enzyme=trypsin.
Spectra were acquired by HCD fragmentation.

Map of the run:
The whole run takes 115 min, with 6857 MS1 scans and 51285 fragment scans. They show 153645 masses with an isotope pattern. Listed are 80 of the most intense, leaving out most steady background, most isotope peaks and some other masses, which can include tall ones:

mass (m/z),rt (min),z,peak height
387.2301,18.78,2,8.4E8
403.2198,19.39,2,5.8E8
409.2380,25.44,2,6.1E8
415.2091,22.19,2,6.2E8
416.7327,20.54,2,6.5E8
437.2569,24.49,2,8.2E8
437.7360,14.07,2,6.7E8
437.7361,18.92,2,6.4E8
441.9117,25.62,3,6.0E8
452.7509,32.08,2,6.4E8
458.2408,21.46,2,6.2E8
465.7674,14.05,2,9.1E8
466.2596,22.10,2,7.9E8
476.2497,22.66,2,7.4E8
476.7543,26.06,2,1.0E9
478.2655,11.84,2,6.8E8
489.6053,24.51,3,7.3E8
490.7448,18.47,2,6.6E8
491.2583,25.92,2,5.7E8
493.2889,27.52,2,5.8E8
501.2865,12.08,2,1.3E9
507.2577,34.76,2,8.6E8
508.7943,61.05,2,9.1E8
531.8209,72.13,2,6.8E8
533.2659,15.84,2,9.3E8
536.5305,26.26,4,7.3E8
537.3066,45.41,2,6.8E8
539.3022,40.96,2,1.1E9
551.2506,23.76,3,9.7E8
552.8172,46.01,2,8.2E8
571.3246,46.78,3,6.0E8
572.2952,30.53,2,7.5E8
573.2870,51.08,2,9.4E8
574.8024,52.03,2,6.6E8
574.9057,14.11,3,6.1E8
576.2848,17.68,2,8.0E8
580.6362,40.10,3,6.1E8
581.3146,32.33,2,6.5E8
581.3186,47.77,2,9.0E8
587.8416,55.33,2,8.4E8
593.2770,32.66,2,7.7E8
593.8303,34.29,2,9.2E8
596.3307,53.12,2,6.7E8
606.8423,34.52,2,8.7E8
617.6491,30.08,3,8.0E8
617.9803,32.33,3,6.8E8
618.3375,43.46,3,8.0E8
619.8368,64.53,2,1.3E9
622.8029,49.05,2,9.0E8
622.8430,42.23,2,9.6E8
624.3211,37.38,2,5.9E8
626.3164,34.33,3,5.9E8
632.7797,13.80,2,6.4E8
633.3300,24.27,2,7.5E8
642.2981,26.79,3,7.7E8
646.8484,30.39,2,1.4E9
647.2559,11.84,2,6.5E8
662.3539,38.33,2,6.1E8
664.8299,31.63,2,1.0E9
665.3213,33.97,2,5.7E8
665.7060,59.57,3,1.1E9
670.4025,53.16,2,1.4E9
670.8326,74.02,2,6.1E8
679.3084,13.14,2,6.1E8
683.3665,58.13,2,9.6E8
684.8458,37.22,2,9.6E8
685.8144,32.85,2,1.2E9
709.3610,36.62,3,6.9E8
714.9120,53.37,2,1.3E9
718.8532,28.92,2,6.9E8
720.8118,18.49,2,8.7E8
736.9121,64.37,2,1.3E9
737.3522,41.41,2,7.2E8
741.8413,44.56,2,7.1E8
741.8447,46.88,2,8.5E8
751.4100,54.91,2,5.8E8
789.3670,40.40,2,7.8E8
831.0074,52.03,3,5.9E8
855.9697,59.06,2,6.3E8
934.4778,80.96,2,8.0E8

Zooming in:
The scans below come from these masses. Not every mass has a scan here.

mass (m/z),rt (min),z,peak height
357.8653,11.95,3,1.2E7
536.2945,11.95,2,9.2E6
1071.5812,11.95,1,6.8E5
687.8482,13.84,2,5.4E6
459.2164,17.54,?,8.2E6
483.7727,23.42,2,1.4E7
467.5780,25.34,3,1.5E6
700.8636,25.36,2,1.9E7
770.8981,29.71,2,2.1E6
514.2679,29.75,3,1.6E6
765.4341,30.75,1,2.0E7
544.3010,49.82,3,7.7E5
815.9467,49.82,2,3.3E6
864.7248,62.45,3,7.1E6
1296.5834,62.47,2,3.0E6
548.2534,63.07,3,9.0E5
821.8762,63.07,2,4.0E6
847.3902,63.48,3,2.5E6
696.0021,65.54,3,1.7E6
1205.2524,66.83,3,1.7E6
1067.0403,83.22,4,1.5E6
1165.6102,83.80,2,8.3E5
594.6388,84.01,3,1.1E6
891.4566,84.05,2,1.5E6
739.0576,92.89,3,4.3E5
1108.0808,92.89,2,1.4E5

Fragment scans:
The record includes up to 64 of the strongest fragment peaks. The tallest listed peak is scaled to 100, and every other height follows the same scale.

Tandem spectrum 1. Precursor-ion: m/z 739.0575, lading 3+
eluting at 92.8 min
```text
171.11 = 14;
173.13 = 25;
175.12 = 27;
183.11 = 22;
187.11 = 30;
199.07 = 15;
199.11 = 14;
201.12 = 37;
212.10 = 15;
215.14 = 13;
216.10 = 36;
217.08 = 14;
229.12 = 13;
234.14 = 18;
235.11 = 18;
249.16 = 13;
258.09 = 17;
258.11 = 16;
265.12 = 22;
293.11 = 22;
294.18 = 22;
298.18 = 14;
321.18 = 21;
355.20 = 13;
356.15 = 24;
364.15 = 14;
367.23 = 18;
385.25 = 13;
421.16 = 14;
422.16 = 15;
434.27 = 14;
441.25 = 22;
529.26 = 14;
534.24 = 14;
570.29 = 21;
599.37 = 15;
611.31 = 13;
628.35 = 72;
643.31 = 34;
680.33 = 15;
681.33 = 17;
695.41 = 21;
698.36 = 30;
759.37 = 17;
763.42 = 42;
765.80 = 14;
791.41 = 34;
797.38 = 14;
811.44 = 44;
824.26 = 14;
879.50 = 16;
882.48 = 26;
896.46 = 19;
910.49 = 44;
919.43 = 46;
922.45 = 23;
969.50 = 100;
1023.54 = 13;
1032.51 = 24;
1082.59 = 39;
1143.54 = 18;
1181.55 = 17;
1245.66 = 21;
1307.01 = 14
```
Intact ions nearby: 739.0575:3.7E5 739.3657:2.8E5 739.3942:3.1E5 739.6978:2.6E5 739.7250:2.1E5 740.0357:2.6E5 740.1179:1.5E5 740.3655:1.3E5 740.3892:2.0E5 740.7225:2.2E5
Candidate: LGLTTINPC(cam)YLSAIQEFFK
P(correct): 99%
Assignments: 969.50 is y8, 811.44 is y6, 1082.59 is y9, 698.36 is y5, 882.48 is y7, 294.18 is y2, 441.25 is y3, 695.41 is b7-H2O, 1245.66 is y10, 570.29 is y4, 367.23 is b4-H2O, 681.33 is y5-NH3, 171.11 is b2, 534.24 is internal PC(cam)YL, 421.16 is internal PC(cam)Y, 385.25 is b4

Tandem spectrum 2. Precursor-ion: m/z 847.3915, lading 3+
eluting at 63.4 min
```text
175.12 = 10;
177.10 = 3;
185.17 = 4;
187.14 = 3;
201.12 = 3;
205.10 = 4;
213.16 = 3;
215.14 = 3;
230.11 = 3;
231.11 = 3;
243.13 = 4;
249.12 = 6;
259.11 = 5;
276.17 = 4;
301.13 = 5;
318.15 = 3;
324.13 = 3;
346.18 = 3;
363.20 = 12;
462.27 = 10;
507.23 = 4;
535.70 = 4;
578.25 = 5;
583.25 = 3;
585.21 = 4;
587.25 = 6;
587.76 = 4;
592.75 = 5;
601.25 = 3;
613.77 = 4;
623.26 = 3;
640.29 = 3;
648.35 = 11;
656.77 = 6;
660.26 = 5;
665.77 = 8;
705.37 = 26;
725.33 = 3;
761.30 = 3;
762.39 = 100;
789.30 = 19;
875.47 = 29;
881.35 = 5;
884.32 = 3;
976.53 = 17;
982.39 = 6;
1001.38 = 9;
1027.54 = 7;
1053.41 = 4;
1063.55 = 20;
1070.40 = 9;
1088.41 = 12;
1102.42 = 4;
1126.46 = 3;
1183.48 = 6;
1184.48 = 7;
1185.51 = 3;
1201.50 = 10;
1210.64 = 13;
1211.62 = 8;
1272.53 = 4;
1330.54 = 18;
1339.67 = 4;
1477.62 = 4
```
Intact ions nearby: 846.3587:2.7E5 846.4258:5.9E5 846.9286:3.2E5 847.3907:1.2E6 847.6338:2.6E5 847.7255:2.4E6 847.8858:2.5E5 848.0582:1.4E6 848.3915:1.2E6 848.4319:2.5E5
Candidate: GFTC(cam)GHEPDSIEFSTLGGWVSTR
P(correct): 99%
Assignments: 762.39 is y7, 875.47 is y8, 705.37 is y6, 1063.55 is y10, 789.30 is b7, 1330.54 is b12, 976.53 is y9, 363.20 is y3, 1088.41 is b10, 648.35 is y5, 1201.50 is b11, 462.27 is y4, 175.12 is y1, 1070.40 is b10-H2O, 1001.38 is b9, 665.77 is b12 2+, 1184.48 is b11-H2O M+1, 1183.48 is b11-H2O, 249.12 is internal FT, 656.77 is b12-H2O 2+, 301.13 is internal GGW, 660.26 is b6, 535.70 is b10-H2O 2+, 1339.67 is y12, 1477.62 is b13, 205.10 is b2, 243.13 is internal IE, 276.17 is y2, 324.13 is internal GHE, 231.11 is internal FT-H2O, 177.10 is a2, 201.12 is internal SI, 187.14 is internal TL-CO, 761.30 is a7, 601.25 is b11 2+, 346.18 is y3-NH3, 215.14 is internal TL

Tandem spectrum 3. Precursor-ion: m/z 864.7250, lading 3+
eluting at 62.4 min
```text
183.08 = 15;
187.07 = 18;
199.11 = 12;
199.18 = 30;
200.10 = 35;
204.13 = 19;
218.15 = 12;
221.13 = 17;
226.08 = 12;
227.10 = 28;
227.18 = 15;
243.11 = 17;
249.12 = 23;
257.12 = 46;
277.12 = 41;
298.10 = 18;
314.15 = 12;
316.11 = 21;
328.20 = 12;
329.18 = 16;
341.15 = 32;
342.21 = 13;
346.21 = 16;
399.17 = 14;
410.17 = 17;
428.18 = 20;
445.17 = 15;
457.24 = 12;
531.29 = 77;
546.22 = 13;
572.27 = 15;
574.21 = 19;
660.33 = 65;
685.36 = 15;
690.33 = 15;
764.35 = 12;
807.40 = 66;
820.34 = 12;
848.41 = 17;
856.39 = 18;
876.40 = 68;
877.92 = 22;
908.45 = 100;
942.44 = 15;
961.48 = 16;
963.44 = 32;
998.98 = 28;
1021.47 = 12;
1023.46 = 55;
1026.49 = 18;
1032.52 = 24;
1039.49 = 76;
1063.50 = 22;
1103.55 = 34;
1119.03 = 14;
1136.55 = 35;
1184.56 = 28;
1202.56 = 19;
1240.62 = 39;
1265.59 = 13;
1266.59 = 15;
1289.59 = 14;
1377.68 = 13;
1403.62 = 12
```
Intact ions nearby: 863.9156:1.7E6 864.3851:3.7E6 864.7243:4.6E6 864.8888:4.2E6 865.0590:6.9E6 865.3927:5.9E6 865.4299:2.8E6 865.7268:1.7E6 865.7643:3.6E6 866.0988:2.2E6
Candidate: AQGLSDLYDPENSYMTFEGQQAK
P(correct): 99%
Assignments: 908.45 is y8, 531.29 is y5, 1039.49 is y9, 807.40 is y7, 660.33 is y6, 257.12 is b3, 277.12 is internal FE, 200.10 is b2, 963.44 is b9, 341.15 is internal PEN, 227.10 is internal PE, 1184.56 is y10-H2O, 249.12 is internal TF, 428.18 is internal PENS, 1202.56 is y10, 848.41 is b8, 221.13 is internal TF-CO, 329.18 is y3-NH3, 346.21 is y3, 572.27 is b6, 183.08 is b2-NH3, 685.36 is b7, 1289.59 is y11, 199.11 is internal PE-CO, 1021.47 is y9-H2O, 328.20 is y3-H2O, 457.24 is b5, 218.15 is y2, 1403.62 is y12, 314.15 is internal GQQ
Likely also present: EGEFELFGEEDEIGK/2 at m/z 864.39, with 187.07 is b2, 204.13 is y2, 316.11 is b3, 690.33 is y6, 876.40 is y8, 1023.46 is y9, 1136.55 is y10, 1265.59 is y11

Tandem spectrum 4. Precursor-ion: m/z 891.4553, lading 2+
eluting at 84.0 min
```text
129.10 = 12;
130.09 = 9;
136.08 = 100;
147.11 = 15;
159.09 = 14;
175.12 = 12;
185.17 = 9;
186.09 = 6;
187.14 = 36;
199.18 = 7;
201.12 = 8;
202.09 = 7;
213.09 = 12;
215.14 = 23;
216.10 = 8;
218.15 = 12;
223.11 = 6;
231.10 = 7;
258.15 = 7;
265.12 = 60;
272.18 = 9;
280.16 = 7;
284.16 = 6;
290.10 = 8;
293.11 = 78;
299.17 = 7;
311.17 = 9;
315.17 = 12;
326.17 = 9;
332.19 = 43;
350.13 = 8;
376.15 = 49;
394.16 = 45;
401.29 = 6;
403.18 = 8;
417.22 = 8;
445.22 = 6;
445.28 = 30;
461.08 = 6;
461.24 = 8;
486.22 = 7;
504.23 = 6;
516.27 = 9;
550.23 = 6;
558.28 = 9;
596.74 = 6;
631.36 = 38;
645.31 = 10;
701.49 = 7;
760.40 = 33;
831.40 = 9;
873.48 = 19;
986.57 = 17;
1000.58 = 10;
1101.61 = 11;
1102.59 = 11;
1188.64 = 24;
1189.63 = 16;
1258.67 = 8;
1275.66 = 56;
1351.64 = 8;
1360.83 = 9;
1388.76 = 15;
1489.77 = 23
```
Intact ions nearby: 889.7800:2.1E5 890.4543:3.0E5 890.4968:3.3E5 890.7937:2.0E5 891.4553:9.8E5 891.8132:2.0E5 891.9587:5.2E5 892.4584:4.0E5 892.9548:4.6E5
Candidate: YETLSSDLLEWINAK
P(correct): 99%
Assignments: 136.08 is Y immonium, 293.11 is b2, 265.12 is a2, 1275.66 is y11, 376.15 is b3-H2O, 394.16 is b3, 332.19 is y3, 631.36 is y5, 187.14 is internal TL-CO, 760.40 is y6, 445.28 is y4, 215.14 is internal TL, 873.48 is y7, 986.57 is y8, 1388.76 is y12, 147.11 is y1, 159.09 is W immonium, 213.09 is internal ET-H2O, 315.17 is y3-NH3, 218.15 is y2, 129.10 is y1-H2O, 130.09 is y1-NH3, 201.12 is y2-NH3, 290.10 is internal SSD, 403.18 is internal LSSD, 231.10 is internal ET, 299.17 is internal INA, 186.09 is internal NA

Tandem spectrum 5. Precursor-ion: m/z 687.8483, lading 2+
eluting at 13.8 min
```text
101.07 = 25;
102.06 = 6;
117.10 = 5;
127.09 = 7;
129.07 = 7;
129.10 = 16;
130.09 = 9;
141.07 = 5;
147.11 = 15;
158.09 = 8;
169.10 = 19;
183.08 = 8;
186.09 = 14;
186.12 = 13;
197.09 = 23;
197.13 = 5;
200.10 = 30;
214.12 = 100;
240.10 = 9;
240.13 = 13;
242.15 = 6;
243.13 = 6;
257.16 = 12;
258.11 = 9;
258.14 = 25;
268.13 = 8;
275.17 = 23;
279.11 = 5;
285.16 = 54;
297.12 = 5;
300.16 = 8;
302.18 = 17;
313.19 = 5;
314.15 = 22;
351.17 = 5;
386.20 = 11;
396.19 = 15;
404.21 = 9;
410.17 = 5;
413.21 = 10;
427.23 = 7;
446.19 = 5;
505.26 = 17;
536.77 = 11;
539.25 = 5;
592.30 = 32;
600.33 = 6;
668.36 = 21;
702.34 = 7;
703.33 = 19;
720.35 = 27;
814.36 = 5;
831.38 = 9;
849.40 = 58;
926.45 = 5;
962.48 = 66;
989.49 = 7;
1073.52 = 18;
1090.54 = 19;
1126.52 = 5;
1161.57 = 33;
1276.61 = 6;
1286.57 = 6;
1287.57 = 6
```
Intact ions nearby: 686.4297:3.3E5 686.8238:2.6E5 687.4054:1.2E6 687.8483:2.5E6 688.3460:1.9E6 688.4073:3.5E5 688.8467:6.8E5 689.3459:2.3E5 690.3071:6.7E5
Candidate: VNAQLEQSTEQK
P(correct): 99%
Assignments: 214.12 is b2, 962.48 is y8, 849.40 is y7, 285.16 is b3, 1161.57 is y10, 592.30 is y5, 200.10 is internal AQ, 720.35 is y6, 101.07 is Q immonium, 258.14 is y2-NH3, 197.09 is b2-NH3, 275.17 is y2, 314.15 is internal NAQ, 703.33 is y6-NH3, 1090.54 is y9, 1073.52 is y9-NH3, 505.26 is y4, 129.10 is y1-H2O, 396.19 is b4-NH3, 147.11 is y1, 186.09 is internal NA, 186.12 is a2, 257.16 is a3, 386.20 is y3-H2O, 536.77 is y9-H2O 2+, 413.21 is b4, 831.38 is y7-H2O, 130.09 is y1-NH3, 404.21 is y3, 158.09 is internal NA-CO, 268.13 is b3-NH3, 427.23 is internal NAQL, 702.34 is y6-H2O, 102.06 is E immonium, 242.15 is internal QL, 243.13 is internal LE, 446.19 is internal EQST, 313.19 is internal AQL

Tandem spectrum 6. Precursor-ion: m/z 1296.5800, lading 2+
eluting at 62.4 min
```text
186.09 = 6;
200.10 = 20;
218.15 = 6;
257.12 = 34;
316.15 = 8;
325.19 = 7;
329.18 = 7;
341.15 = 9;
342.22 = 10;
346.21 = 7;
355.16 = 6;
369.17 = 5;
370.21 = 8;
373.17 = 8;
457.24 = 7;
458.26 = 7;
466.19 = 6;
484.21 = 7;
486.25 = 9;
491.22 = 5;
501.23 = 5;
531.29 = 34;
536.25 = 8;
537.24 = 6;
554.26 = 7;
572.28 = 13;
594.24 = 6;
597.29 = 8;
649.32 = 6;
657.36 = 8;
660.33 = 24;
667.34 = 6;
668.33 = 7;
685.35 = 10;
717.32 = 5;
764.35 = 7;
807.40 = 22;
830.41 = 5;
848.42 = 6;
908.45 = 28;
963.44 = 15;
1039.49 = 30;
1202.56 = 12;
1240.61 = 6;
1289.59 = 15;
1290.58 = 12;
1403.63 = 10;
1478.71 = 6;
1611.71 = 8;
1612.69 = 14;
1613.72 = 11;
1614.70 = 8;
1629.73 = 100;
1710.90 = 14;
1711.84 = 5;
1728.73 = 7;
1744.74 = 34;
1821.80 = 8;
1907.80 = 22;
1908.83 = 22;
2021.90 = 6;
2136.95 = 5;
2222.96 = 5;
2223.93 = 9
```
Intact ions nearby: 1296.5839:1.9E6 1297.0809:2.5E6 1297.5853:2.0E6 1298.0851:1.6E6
The same neutral mass as scan 3, at another charge and at about the same time. Recurring here: scan 3's y5, y6, y7, y8, y9, y10, y11 and y12.
Candidate: AQGLSDLYDPENSYMTFEGQQAK
P(correct): 99%
Assignments: 1629.73 is y14, 531.29 is y5, 257.12 is b3, 1744.74 is y15, 1039.49 is y9, 908.45 is y8, 660.33 is y6, 807.40 is y7, 1907.80 is y16, 200.10 is b2, 1289.59 is y11, 963.44 is b9, 1612.69 is y14-NH3, 572.28 is b6, 1202.56 is y10, 1403.63 is y12, 342.22 is a4, 685.35 is b7, 341.15 is internal PEN, 316.15 is internal LSD, 1611.71 is y14-H2O, 373.17 is internal GLSD, 657.36 is a7, 370.21 is b4, 329.18 is y3-NH3, 346.21 is y3, 554.26 is b6-H2O, 668.33 is b7-NH3, 457.24 is b5, 848.42 is b8, 218.15 is y2, 667.34 is b7-H2O, 186.09 is internal QG, 2222.96 is y19, 830.41 is b8-H2O

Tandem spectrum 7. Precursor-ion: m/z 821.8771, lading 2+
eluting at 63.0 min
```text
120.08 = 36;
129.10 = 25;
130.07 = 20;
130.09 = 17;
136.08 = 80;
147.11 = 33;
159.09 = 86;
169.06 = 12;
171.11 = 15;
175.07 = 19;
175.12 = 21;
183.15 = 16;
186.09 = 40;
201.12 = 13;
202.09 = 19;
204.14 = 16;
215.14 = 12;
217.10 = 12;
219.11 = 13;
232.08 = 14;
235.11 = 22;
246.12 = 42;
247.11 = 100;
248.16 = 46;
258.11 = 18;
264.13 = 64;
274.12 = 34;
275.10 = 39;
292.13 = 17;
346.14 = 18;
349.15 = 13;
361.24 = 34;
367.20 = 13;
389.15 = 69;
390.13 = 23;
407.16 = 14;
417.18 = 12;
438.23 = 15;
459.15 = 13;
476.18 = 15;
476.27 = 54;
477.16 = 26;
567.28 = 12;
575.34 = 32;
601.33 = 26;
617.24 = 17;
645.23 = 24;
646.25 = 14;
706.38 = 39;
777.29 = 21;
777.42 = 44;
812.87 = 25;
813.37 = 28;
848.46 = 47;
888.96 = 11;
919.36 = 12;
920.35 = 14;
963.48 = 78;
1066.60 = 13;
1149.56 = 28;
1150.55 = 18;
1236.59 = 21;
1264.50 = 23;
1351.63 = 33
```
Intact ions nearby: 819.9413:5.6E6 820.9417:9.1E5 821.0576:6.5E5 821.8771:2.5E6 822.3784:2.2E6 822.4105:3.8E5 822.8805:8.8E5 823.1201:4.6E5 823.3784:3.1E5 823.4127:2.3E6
Candidate: QYDSWDAAMVDLTK
P(correct): 99%
Assignments: 159.09 is W immonium, 136.08 is Y immonium, 963.48 is y9, 389.15 is b3-H2O, 264.13 is a2, 476.27 is y4, 848.46 is y8, 248.16 is y2, 777.42 is y7, 275.10 is b2-NH3, 706.38 is y6, 361.24 is y3, 274.12 is b2-H2O, 147.11 is y1, 1351.63 is y12, 575.34 is y5, 813.37 is prec-H2O 2+ M+1, 1149.56 is y10, 477.16 is b4-NH3, 129.10 is y1-H2O, 812.87 is prec-H2O 2+, 390.13 is b3-NH3, 1264.50 is b11-H2O, 777.29 is b6-H2O, 1236.59 is y11, 346.14 is internal MVD, 258.11 is internal DAA, 292.13 is b2, 130.09 is y1-NH3, 476.18 is b4-H2O, 407.16 is b3, 215.14 is internal LT, 417.18 is internal AMVD, 919.36 is b8-H2O

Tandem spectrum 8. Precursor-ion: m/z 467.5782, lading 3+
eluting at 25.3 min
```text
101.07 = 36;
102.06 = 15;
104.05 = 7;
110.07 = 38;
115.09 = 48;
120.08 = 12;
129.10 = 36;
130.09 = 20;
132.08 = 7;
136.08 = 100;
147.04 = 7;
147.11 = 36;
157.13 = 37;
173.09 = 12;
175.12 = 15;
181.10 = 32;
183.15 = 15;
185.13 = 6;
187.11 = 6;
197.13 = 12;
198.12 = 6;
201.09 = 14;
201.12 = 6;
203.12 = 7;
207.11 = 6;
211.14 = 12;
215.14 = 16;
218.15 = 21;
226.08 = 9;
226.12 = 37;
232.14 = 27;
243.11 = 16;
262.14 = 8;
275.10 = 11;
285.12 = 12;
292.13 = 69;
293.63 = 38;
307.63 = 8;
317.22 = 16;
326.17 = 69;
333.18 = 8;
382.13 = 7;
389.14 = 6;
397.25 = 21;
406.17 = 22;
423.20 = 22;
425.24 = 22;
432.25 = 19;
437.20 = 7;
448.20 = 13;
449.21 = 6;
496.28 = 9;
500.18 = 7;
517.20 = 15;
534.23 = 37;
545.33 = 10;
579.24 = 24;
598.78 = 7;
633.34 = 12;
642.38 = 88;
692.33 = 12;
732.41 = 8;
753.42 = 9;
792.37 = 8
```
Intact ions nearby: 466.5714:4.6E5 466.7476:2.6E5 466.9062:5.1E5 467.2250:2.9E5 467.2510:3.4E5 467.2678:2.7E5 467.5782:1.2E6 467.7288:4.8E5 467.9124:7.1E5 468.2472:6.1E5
Candidate: YQNQPQPLDVAK
P(correct): 99%
Assignments: 136.08 is Y immonium, 642.38 is y6, 326.17 is internal PLD, 292.13 is b2, 534.23 is b4, 129.10 is y1-H2O, 147.11 is y1, 101.07 is Q immonium, 425.24 is y8-H2O 2+, 406.17 is b3, 218.15 is y2, 130.09 is y1-NH3, 432.25 is y4, 317.22 is y3, 517.20 is b4-NH3, 275.10 is b2-NH3, 545.33 is y5, 753.42 is y7-NH3, 201.12 is y2-NH3
Likely also present: ELIMDADK/2 at m/z 467.73, with 262.14 is y2, 333.18 is y3, 448.20 is y4, 579.24 is y5, 692.33 is y6

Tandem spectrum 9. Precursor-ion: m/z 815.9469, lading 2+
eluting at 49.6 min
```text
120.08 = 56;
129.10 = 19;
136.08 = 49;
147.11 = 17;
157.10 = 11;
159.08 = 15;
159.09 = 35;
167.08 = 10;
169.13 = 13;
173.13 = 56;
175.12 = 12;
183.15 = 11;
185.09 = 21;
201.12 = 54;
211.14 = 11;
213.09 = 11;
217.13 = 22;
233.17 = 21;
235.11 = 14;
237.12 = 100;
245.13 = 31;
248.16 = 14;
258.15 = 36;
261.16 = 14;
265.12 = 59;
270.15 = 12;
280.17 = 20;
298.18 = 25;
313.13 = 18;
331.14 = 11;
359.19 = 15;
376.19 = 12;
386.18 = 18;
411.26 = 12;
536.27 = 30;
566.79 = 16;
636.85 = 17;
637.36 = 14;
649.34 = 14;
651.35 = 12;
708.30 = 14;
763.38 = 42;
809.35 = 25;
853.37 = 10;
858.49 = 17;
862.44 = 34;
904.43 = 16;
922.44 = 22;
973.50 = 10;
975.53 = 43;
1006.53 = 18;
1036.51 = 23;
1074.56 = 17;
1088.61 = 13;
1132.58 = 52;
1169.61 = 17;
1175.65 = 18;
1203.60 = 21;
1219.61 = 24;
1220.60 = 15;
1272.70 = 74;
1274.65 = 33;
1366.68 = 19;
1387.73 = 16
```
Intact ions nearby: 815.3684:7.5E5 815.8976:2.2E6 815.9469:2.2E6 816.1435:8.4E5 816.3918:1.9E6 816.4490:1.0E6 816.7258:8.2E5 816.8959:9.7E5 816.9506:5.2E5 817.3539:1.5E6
Candidate: SLGTPSILVNC(cam)AGITK
P(correct): 99%
Assignments: 1272.70 is y12, 173.13 is a2, 201.12 is b2, 975.53 is y9, 763.38 is y7, 258.15 is b3, 862.44 is y8, 298.18 is internal PSI, 280.17 is internal PSI-H2O, 129.10 is y1-H2O, 1175.65 is y11, 147.11 is y1, 636.85 is y12 2+, 359.19 is b4, 248.16 is y2, 649.34 is y6, 1088.61 is y10, 411.26 is internal PSIL
Likely also present: TYFSPLLTSEESEK/2 at m/z 815.90, with 265.12 is b2, 809.35 is y7, 922.44 is y8, 1132.58 is y10, 1219.61 is y11, 1366.68 is y12

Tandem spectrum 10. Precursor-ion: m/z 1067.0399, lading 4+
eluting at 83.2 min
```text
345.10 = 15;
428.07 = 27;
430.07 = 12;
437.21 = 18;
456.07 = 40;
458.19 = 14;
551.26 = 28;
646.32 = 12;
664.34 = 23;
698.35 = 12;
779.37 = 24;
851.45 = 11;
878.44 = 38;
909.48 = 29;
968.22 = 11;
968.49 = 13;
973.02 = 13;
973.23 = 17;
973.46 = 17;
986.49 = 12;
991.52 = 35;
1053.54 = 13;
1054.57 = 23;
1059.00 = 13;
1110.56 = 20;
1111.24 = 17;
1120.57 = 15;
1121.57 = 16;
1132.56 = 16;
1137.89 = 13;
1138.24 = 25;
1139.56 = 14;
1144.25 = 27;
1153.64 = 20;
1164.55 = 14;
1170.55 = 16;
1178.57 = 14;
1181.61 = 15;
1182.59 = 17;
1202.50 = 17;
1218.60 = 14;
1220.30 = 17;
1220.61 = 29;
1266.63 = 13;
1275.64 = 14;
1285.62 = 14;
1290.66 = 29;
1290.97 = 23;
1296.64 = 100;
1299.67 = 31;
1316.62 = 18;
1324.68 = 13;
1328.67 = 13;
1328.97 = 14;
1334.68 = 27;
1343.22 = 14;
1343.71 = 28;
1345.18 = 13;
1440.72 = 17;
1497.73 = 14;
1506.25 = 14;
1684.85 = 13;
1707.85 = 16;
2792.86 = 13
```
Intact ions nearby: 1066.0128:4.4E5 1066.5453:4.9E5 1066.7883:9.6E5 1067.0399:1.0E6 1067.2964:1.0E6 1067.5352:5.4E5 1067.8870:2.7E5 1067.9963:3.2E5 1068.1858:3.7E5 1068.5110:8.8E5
Candidate: not identified

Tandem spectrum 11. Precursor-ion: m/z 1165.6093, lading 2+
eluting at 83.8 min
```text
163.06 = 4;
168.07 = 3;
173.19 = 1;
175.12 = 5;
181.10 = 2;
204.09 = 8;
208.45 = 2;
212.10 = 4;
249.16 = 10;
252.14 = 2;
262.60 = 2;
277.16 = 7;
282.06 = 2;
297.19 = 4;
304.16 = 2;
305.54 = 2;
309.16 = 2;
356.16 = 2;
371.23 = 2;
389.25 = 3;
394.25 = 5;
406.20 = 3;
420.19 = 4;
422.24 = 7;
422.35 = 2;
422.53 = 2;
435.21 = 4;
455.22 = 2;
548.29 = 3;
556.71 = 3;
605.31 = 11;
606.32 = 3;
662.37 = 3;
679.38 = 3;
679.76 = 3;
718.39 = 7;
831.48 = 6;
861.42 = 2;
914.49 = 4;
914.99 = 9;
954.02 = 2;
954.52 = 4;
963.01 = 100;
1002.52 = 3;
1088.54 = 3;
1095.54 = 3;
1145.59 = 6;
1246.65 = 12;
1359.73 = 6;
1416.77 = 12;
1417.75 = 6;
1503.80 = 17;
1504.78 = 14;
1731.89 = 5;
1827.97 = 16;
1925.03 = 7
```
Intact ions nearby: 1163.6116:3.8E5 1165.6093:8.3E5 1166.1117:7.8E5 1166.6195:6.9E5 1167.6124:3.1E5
Candidate: YIEPPGGISGLTANELLGLMER
P(correct): 99%
Assignments: 963.01 is y19 2+, 1503.80 is y14, 1827.97 is y18, 1416.77 is y13, 1246.65 is y11, 605.31 is y5, 249.16 is a2, 422.24 is internal PPGGI, 1925.03 is y19, 277.16 is b2, 718.39 is y6, 1359.73 is y12, 1145.59 is y10, 831.48 is y7, 175.12 is y1, 212.10 is internal PGG, 914.49 is y18 2+, 954.52 is y19-H2O 2+ M+1, 435.21 is y3, 548.29 is y4, 406.20 is b3, 954.02 is y19-H2O 2+, 304.16 is y2, 371.23 is internal ISGL, 309.16 is internal PPGG, 252.14 is internal PPG

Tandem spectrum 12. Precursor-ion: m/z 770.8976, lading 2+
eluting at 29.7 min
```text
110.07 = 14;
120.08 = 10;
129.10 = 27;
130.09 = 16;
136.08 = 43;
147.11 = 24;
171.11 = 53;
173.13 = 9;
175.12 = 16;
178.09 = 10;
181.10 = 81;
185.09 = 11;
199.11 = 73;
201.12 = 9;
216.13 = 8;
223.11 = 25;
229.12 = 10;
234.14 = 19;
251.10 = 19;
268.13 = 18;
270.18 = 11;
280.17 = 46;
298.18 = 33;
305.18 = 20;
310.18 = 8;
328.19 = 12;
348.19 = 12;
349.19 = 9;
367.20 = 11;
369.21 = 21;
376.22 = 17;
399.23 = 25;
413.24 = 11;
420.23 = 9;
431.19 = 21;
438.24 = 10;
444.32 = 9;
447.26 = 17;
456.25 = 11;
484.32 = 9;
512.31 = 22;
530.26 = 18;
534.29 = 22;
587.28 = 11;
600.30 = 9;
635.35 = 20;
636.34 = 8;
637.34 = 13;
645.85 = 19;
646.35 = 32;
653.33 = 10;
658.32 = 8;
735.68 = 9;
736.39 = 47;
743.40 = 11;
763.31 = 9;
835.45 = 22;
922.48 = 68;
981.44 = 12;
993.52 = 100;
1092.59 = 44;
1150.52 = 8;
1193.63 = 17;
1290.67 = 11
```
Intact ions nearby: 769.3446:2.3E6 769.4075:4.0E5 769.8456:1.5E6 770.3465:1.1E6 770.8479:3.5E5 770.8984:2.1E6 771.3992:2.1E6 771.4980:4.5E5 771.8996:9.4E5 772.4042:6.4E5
Candidate: YSPTVASVTTSAAASK
P(correct): 99%
Assignments: 993.52 is y11, 181.10 is internal PT-H2O, 199.11 is internal PT, 922.48 is y10, 171.11 is internal VA, 736.39 is y8, 280.17 is internal PTV-H2O, 1092.59 is y12, 136.08 is Y immonium, 298.18 is internal PTV, 129.10 is y1-H2O, 223.11 is a2, 147.11 is y1, 835.45 is y9, 534.29 is y6, 369.21 is internal PTVA, 431.19 is b4-H2O, 305.18 is y3, 234.14 is y2, 645.85 is y14 2+, 251.10 is b2, 530.26 is b5-H2O, 376.22 is y4, 447.26 is y5, 1193.63 is y13, 130.09 is y1-NH3, 637.34 is y14-NH3 2+, 456.25 is internal PTVAS, 185.09 is internal SP, 201.12 is internal TV, 173.13 is internal TV-CO, 216.13 is y2-H2O

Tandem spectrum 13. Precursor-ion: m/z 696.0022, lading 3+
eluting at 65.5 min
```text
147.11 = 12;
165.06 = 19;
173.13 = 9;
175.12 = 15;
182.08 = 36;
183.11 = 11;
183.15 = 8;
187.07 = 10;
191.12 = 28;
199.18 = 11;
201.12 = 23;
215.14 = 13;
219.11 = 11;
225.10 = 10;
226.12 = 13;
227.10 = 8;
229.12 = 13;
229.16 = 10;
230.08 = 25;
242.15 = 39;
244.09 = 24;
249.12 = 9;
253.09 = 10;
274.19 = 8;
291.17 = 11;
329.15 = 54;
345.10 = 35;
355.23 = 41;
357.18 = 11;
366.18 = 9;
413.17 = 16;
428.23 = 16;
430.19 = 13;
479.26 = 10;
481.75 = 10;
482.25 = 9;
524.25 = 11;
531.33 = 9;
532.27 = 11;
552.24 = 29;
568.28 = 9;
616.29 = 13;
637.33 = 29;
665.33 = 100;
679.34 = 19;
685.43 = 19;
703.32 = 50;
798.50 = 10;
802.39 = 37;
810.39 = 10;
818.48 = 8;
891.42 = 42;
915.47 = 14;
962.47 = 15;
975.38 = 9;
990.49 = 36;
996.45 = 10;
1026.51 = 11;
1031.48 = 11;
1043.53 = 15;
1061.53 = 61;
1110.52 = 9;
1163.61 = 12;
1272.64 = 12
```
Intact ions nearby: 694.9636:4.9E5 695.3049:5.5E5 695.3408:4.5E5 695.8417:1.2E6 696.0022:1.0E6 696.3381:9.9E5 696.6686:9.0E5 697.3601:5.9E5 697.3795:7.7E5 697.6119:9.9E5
Candidate: GGDDIDQLTQQLVSGMHSGK
P(correct): 99%
Assignments: 703.32 is y7, 802.39 is y8, 345.10 is b4, 230.08 is b3, 428.23 is y4, 1043.53 is y10, 915.47 is y9, 616.29 is y6, 147.11 is y1, 1272.64 is y12, 357.18 is internal IDQ, 291.17 is y3, 1026.51 is y10-NH3

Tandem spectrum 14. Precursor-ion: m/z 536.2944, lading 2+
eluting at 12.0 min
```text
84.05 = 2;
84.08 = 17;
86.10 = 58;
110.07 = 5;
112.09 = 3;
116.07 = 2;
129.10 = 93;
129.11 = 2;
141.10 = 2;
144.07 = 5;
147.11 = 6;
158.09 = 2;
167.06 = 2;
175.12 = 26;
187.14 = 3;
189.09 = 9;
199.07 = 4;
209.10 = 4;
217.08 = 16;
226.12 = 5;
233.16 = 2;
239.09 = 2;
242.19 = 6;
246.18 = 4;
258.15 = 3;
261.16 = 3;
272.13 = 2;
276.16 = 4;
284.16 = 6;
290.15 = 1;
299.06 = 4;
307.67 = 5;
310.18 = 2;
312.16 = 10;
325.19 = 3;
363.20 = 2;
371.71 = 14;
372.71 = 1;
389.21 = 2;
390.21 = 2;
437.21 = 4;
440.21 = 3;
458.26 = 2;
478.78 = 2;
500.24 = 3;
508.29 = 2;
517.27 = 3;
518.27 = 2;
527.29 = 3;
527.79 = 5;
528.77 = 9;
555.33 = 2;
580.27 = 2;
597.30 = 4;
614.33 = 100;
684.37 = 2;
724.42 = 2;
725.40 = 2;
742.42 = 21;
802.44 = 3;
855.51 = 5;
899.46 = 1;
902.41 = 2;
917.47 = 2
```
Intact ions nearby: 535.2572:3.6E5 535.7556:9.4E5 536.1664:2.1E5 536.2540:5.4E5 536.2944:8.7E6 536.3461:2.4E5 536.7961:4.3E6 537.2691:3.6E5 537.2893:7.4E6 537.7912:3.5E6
Candidate: DTIKPQVDR
P(correct): 99%
Assignments: 614.33 is y5, 86.10 is L/I immonium, 175.12 is y1, 742.42 is y6, 84.08 is K-NH3 immonium, 217.08 is b2, 371.71 is y6 2+, 312.16 is b3-H2O, 189.09 is a2, 242.19 is internal IK, 307.67 is y5 2+, 855.51 is y7, 527.79 is prec-NH3 2+, 226.12 is internal PQ, 199.07 is b2-H2O, 597.30 is y5-NH3, 440.21 is internal PQVD, 112.09 is R-NH3 immonium, 527.29 is prec-H2O 2+, 517.27 is y4, 325.19 is internal PQV, 363.20 is y6-NH3 2+, 458.26 is b4, 84.05 is Q-NH3 immonium, 389.21 is y3, 478.78 is y8 2+, 724.42 is y6-H2O, 272.13 is y2-H2O, 158.09 is y1-NH3, 725.40 is y6-NH3, 290.15 is y2
Likely also present: RDGLIEQSR/2 at m/z 537.29, with 390.21 is y3, 555.33 is b5, 684.37 is b6, 802.44 is y7, 899.46 is b8, 917.47 is y8

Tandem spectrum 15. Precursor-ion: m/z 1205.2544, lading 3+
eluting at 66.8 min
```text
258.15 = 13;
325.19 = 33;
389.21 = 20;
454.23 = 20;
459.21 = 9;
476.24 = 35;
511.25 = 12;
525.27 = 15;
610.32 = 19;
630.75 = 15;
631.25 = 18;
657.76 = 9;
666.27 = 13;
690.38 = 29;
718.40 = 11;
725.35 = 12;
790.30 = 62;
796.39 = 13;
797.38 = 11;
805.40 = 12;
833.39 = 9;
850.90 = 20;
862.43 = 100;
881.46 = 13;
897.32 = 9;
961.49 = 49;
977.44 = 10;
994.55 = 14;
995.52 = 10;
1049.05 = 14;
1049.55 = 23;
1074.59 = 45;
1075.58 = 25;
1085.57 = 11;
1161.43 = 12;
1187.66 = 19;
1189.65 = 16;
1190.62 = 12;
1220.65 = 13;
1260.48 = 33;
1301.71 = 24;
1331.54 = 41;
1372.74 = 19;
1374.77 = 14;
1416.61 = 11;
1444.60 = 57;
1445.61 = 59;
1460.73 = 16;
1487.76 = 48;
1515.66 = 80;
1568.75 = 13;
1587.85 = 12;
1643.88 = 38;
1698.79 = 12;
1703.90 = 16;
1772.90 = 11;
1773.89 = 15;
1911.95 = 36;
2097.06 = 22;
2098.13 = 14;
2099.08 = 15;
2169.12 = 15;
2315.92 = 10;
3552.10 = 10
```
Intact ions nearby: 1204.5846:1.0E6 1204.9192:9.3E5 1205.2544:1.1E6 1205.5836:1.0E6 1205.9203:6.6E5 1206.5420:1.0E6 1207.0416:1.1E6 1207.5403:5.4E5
Candidate: YTADSHDPC(cam)NVAIAPNLEGVDANLLVGDTLSNQK selected as M+2
P(correct): 98%
Assignments: 862.43 is y8, 1515.66 is b14, 790.30 is b7, 1445.61 is b13 M+1, 1444.60 is b13, 961.49 is y9, 1487.76 is y14, 1074.59 is y10, 1331.54 is b12, 1643.88 is y16, 476.24 is y4, 1260.48 is b11, 325.19 is internal PNL, 690.38 is y6, 1301.71 is y12, 1049.55 is y20 2+ M+1, 2097.06 is y20, 389.21 is y3, 454.23 is internal PNLE, 1372.74 is y13, 610.32 is internal PNLEGV, 1187.66 is y11, 631.25 is b11 2+ M+1, 1460.73 is y28-NH3 2+, 630.75 is b11 2+, 1773.89 is y17 M+1, 1049.05 is y20 2+, 258.15 is y2-NH3, 1568.75 is b30 2+, 666.27 is b12 2+, 805.40 is y7, 1161.43 is b10, 511.25 is internal PNLEG, 1772.90 is y17, 459.21 is y4-NH3, 657.76 is b12-NH3 2+

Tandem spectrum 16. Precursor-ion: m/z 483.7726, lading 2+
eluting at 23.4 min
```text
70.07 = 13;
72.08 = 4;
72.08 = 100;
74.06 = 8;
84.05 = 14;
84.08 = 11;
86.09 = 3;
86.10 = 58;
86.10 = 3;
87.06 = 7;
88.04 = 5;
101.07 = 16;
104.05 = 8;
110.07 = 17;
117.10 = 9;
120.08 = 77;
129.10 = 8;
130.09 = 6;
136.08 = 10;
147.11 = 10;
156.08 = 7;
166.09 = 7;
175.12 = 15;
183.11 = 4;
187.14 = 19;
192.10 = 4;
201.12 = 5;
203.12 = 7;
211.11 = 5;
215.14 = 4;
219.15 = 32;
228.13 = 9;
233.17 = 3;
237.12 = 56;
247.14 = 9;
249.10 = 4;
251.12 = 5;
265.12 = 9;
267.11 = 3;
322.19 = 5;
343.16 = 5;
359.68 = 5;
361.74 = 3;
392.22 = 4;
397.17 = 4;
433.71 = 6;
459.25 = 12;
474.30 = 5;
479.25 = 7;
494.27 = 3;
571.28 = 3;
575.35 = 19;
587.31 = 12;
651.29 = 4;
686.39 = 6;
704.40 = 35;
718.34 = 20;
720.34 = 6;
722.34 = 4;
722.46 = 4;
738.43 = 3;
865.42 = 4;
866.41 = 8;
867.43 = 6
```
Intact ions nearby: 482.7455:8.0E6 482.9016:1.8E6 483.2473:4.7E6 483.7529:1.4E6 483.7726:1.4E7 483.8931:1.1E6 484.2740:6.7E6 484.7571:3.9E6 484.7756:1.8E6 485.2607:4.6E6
Candidate: unknown

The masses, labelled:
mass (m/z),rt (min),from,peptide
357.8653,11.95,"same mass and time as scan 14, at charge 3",DTIKPQVDR
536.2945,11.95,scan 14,DTIKPQVDR
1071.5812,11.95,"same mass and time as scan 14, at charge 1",DTIKPQVDR
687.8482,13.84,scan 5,VNAQLEQSTEQK
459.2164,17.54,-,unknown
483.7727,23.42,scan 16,unknown
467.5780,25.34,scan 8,YQNQPQPLDVAK
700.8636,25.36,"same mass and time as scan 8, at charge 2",YQNQPQPLDVAK
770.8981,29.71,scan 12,YSPTVASVTTSAAASK
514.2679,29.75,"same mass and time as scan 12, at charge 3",YSPTVASVTTSAAASK
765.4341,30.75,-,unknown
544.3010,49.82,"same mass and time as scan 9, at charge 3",SLGTPSILVNC(cam)AGITK
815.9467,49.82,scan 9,SLGTPSILVNC(cam)AGITK
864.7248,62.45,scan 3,AQGLSDLYDPENSYMTFEGQQAK
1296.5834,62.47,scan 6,AQGLSDLYDPENSYMTFEGQQAK
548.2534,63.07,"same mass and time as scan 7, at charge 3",QYDSWDAAMVDLTK
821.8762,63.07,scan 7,QYDSWDAAMVDLTK
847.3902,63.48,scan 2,GFTC(cam)GHEPDSIEFSTLGGWVSTR
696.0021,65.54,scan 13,GGDDIDQLTQQLVSGMHSGK
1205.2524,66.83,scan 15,YTADSHDPC(cam)NVAIAPNLEGVDANLLVGDTLSNQK selected as M+2
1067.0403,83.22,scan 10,unknown
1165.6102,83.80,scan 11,YIEPPGGISGLTANELLGLMER
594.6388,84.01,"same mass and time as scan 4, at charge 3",YETLSSDLLEWINAK
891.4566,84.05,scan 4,YETLSSDLLEWINAK
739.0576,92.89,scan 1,LGLTTINPC(cam)YLSAIQEFFK
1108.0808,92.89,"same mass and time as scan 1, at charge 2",LGLTTINPC(cam)YLSAIQEFFK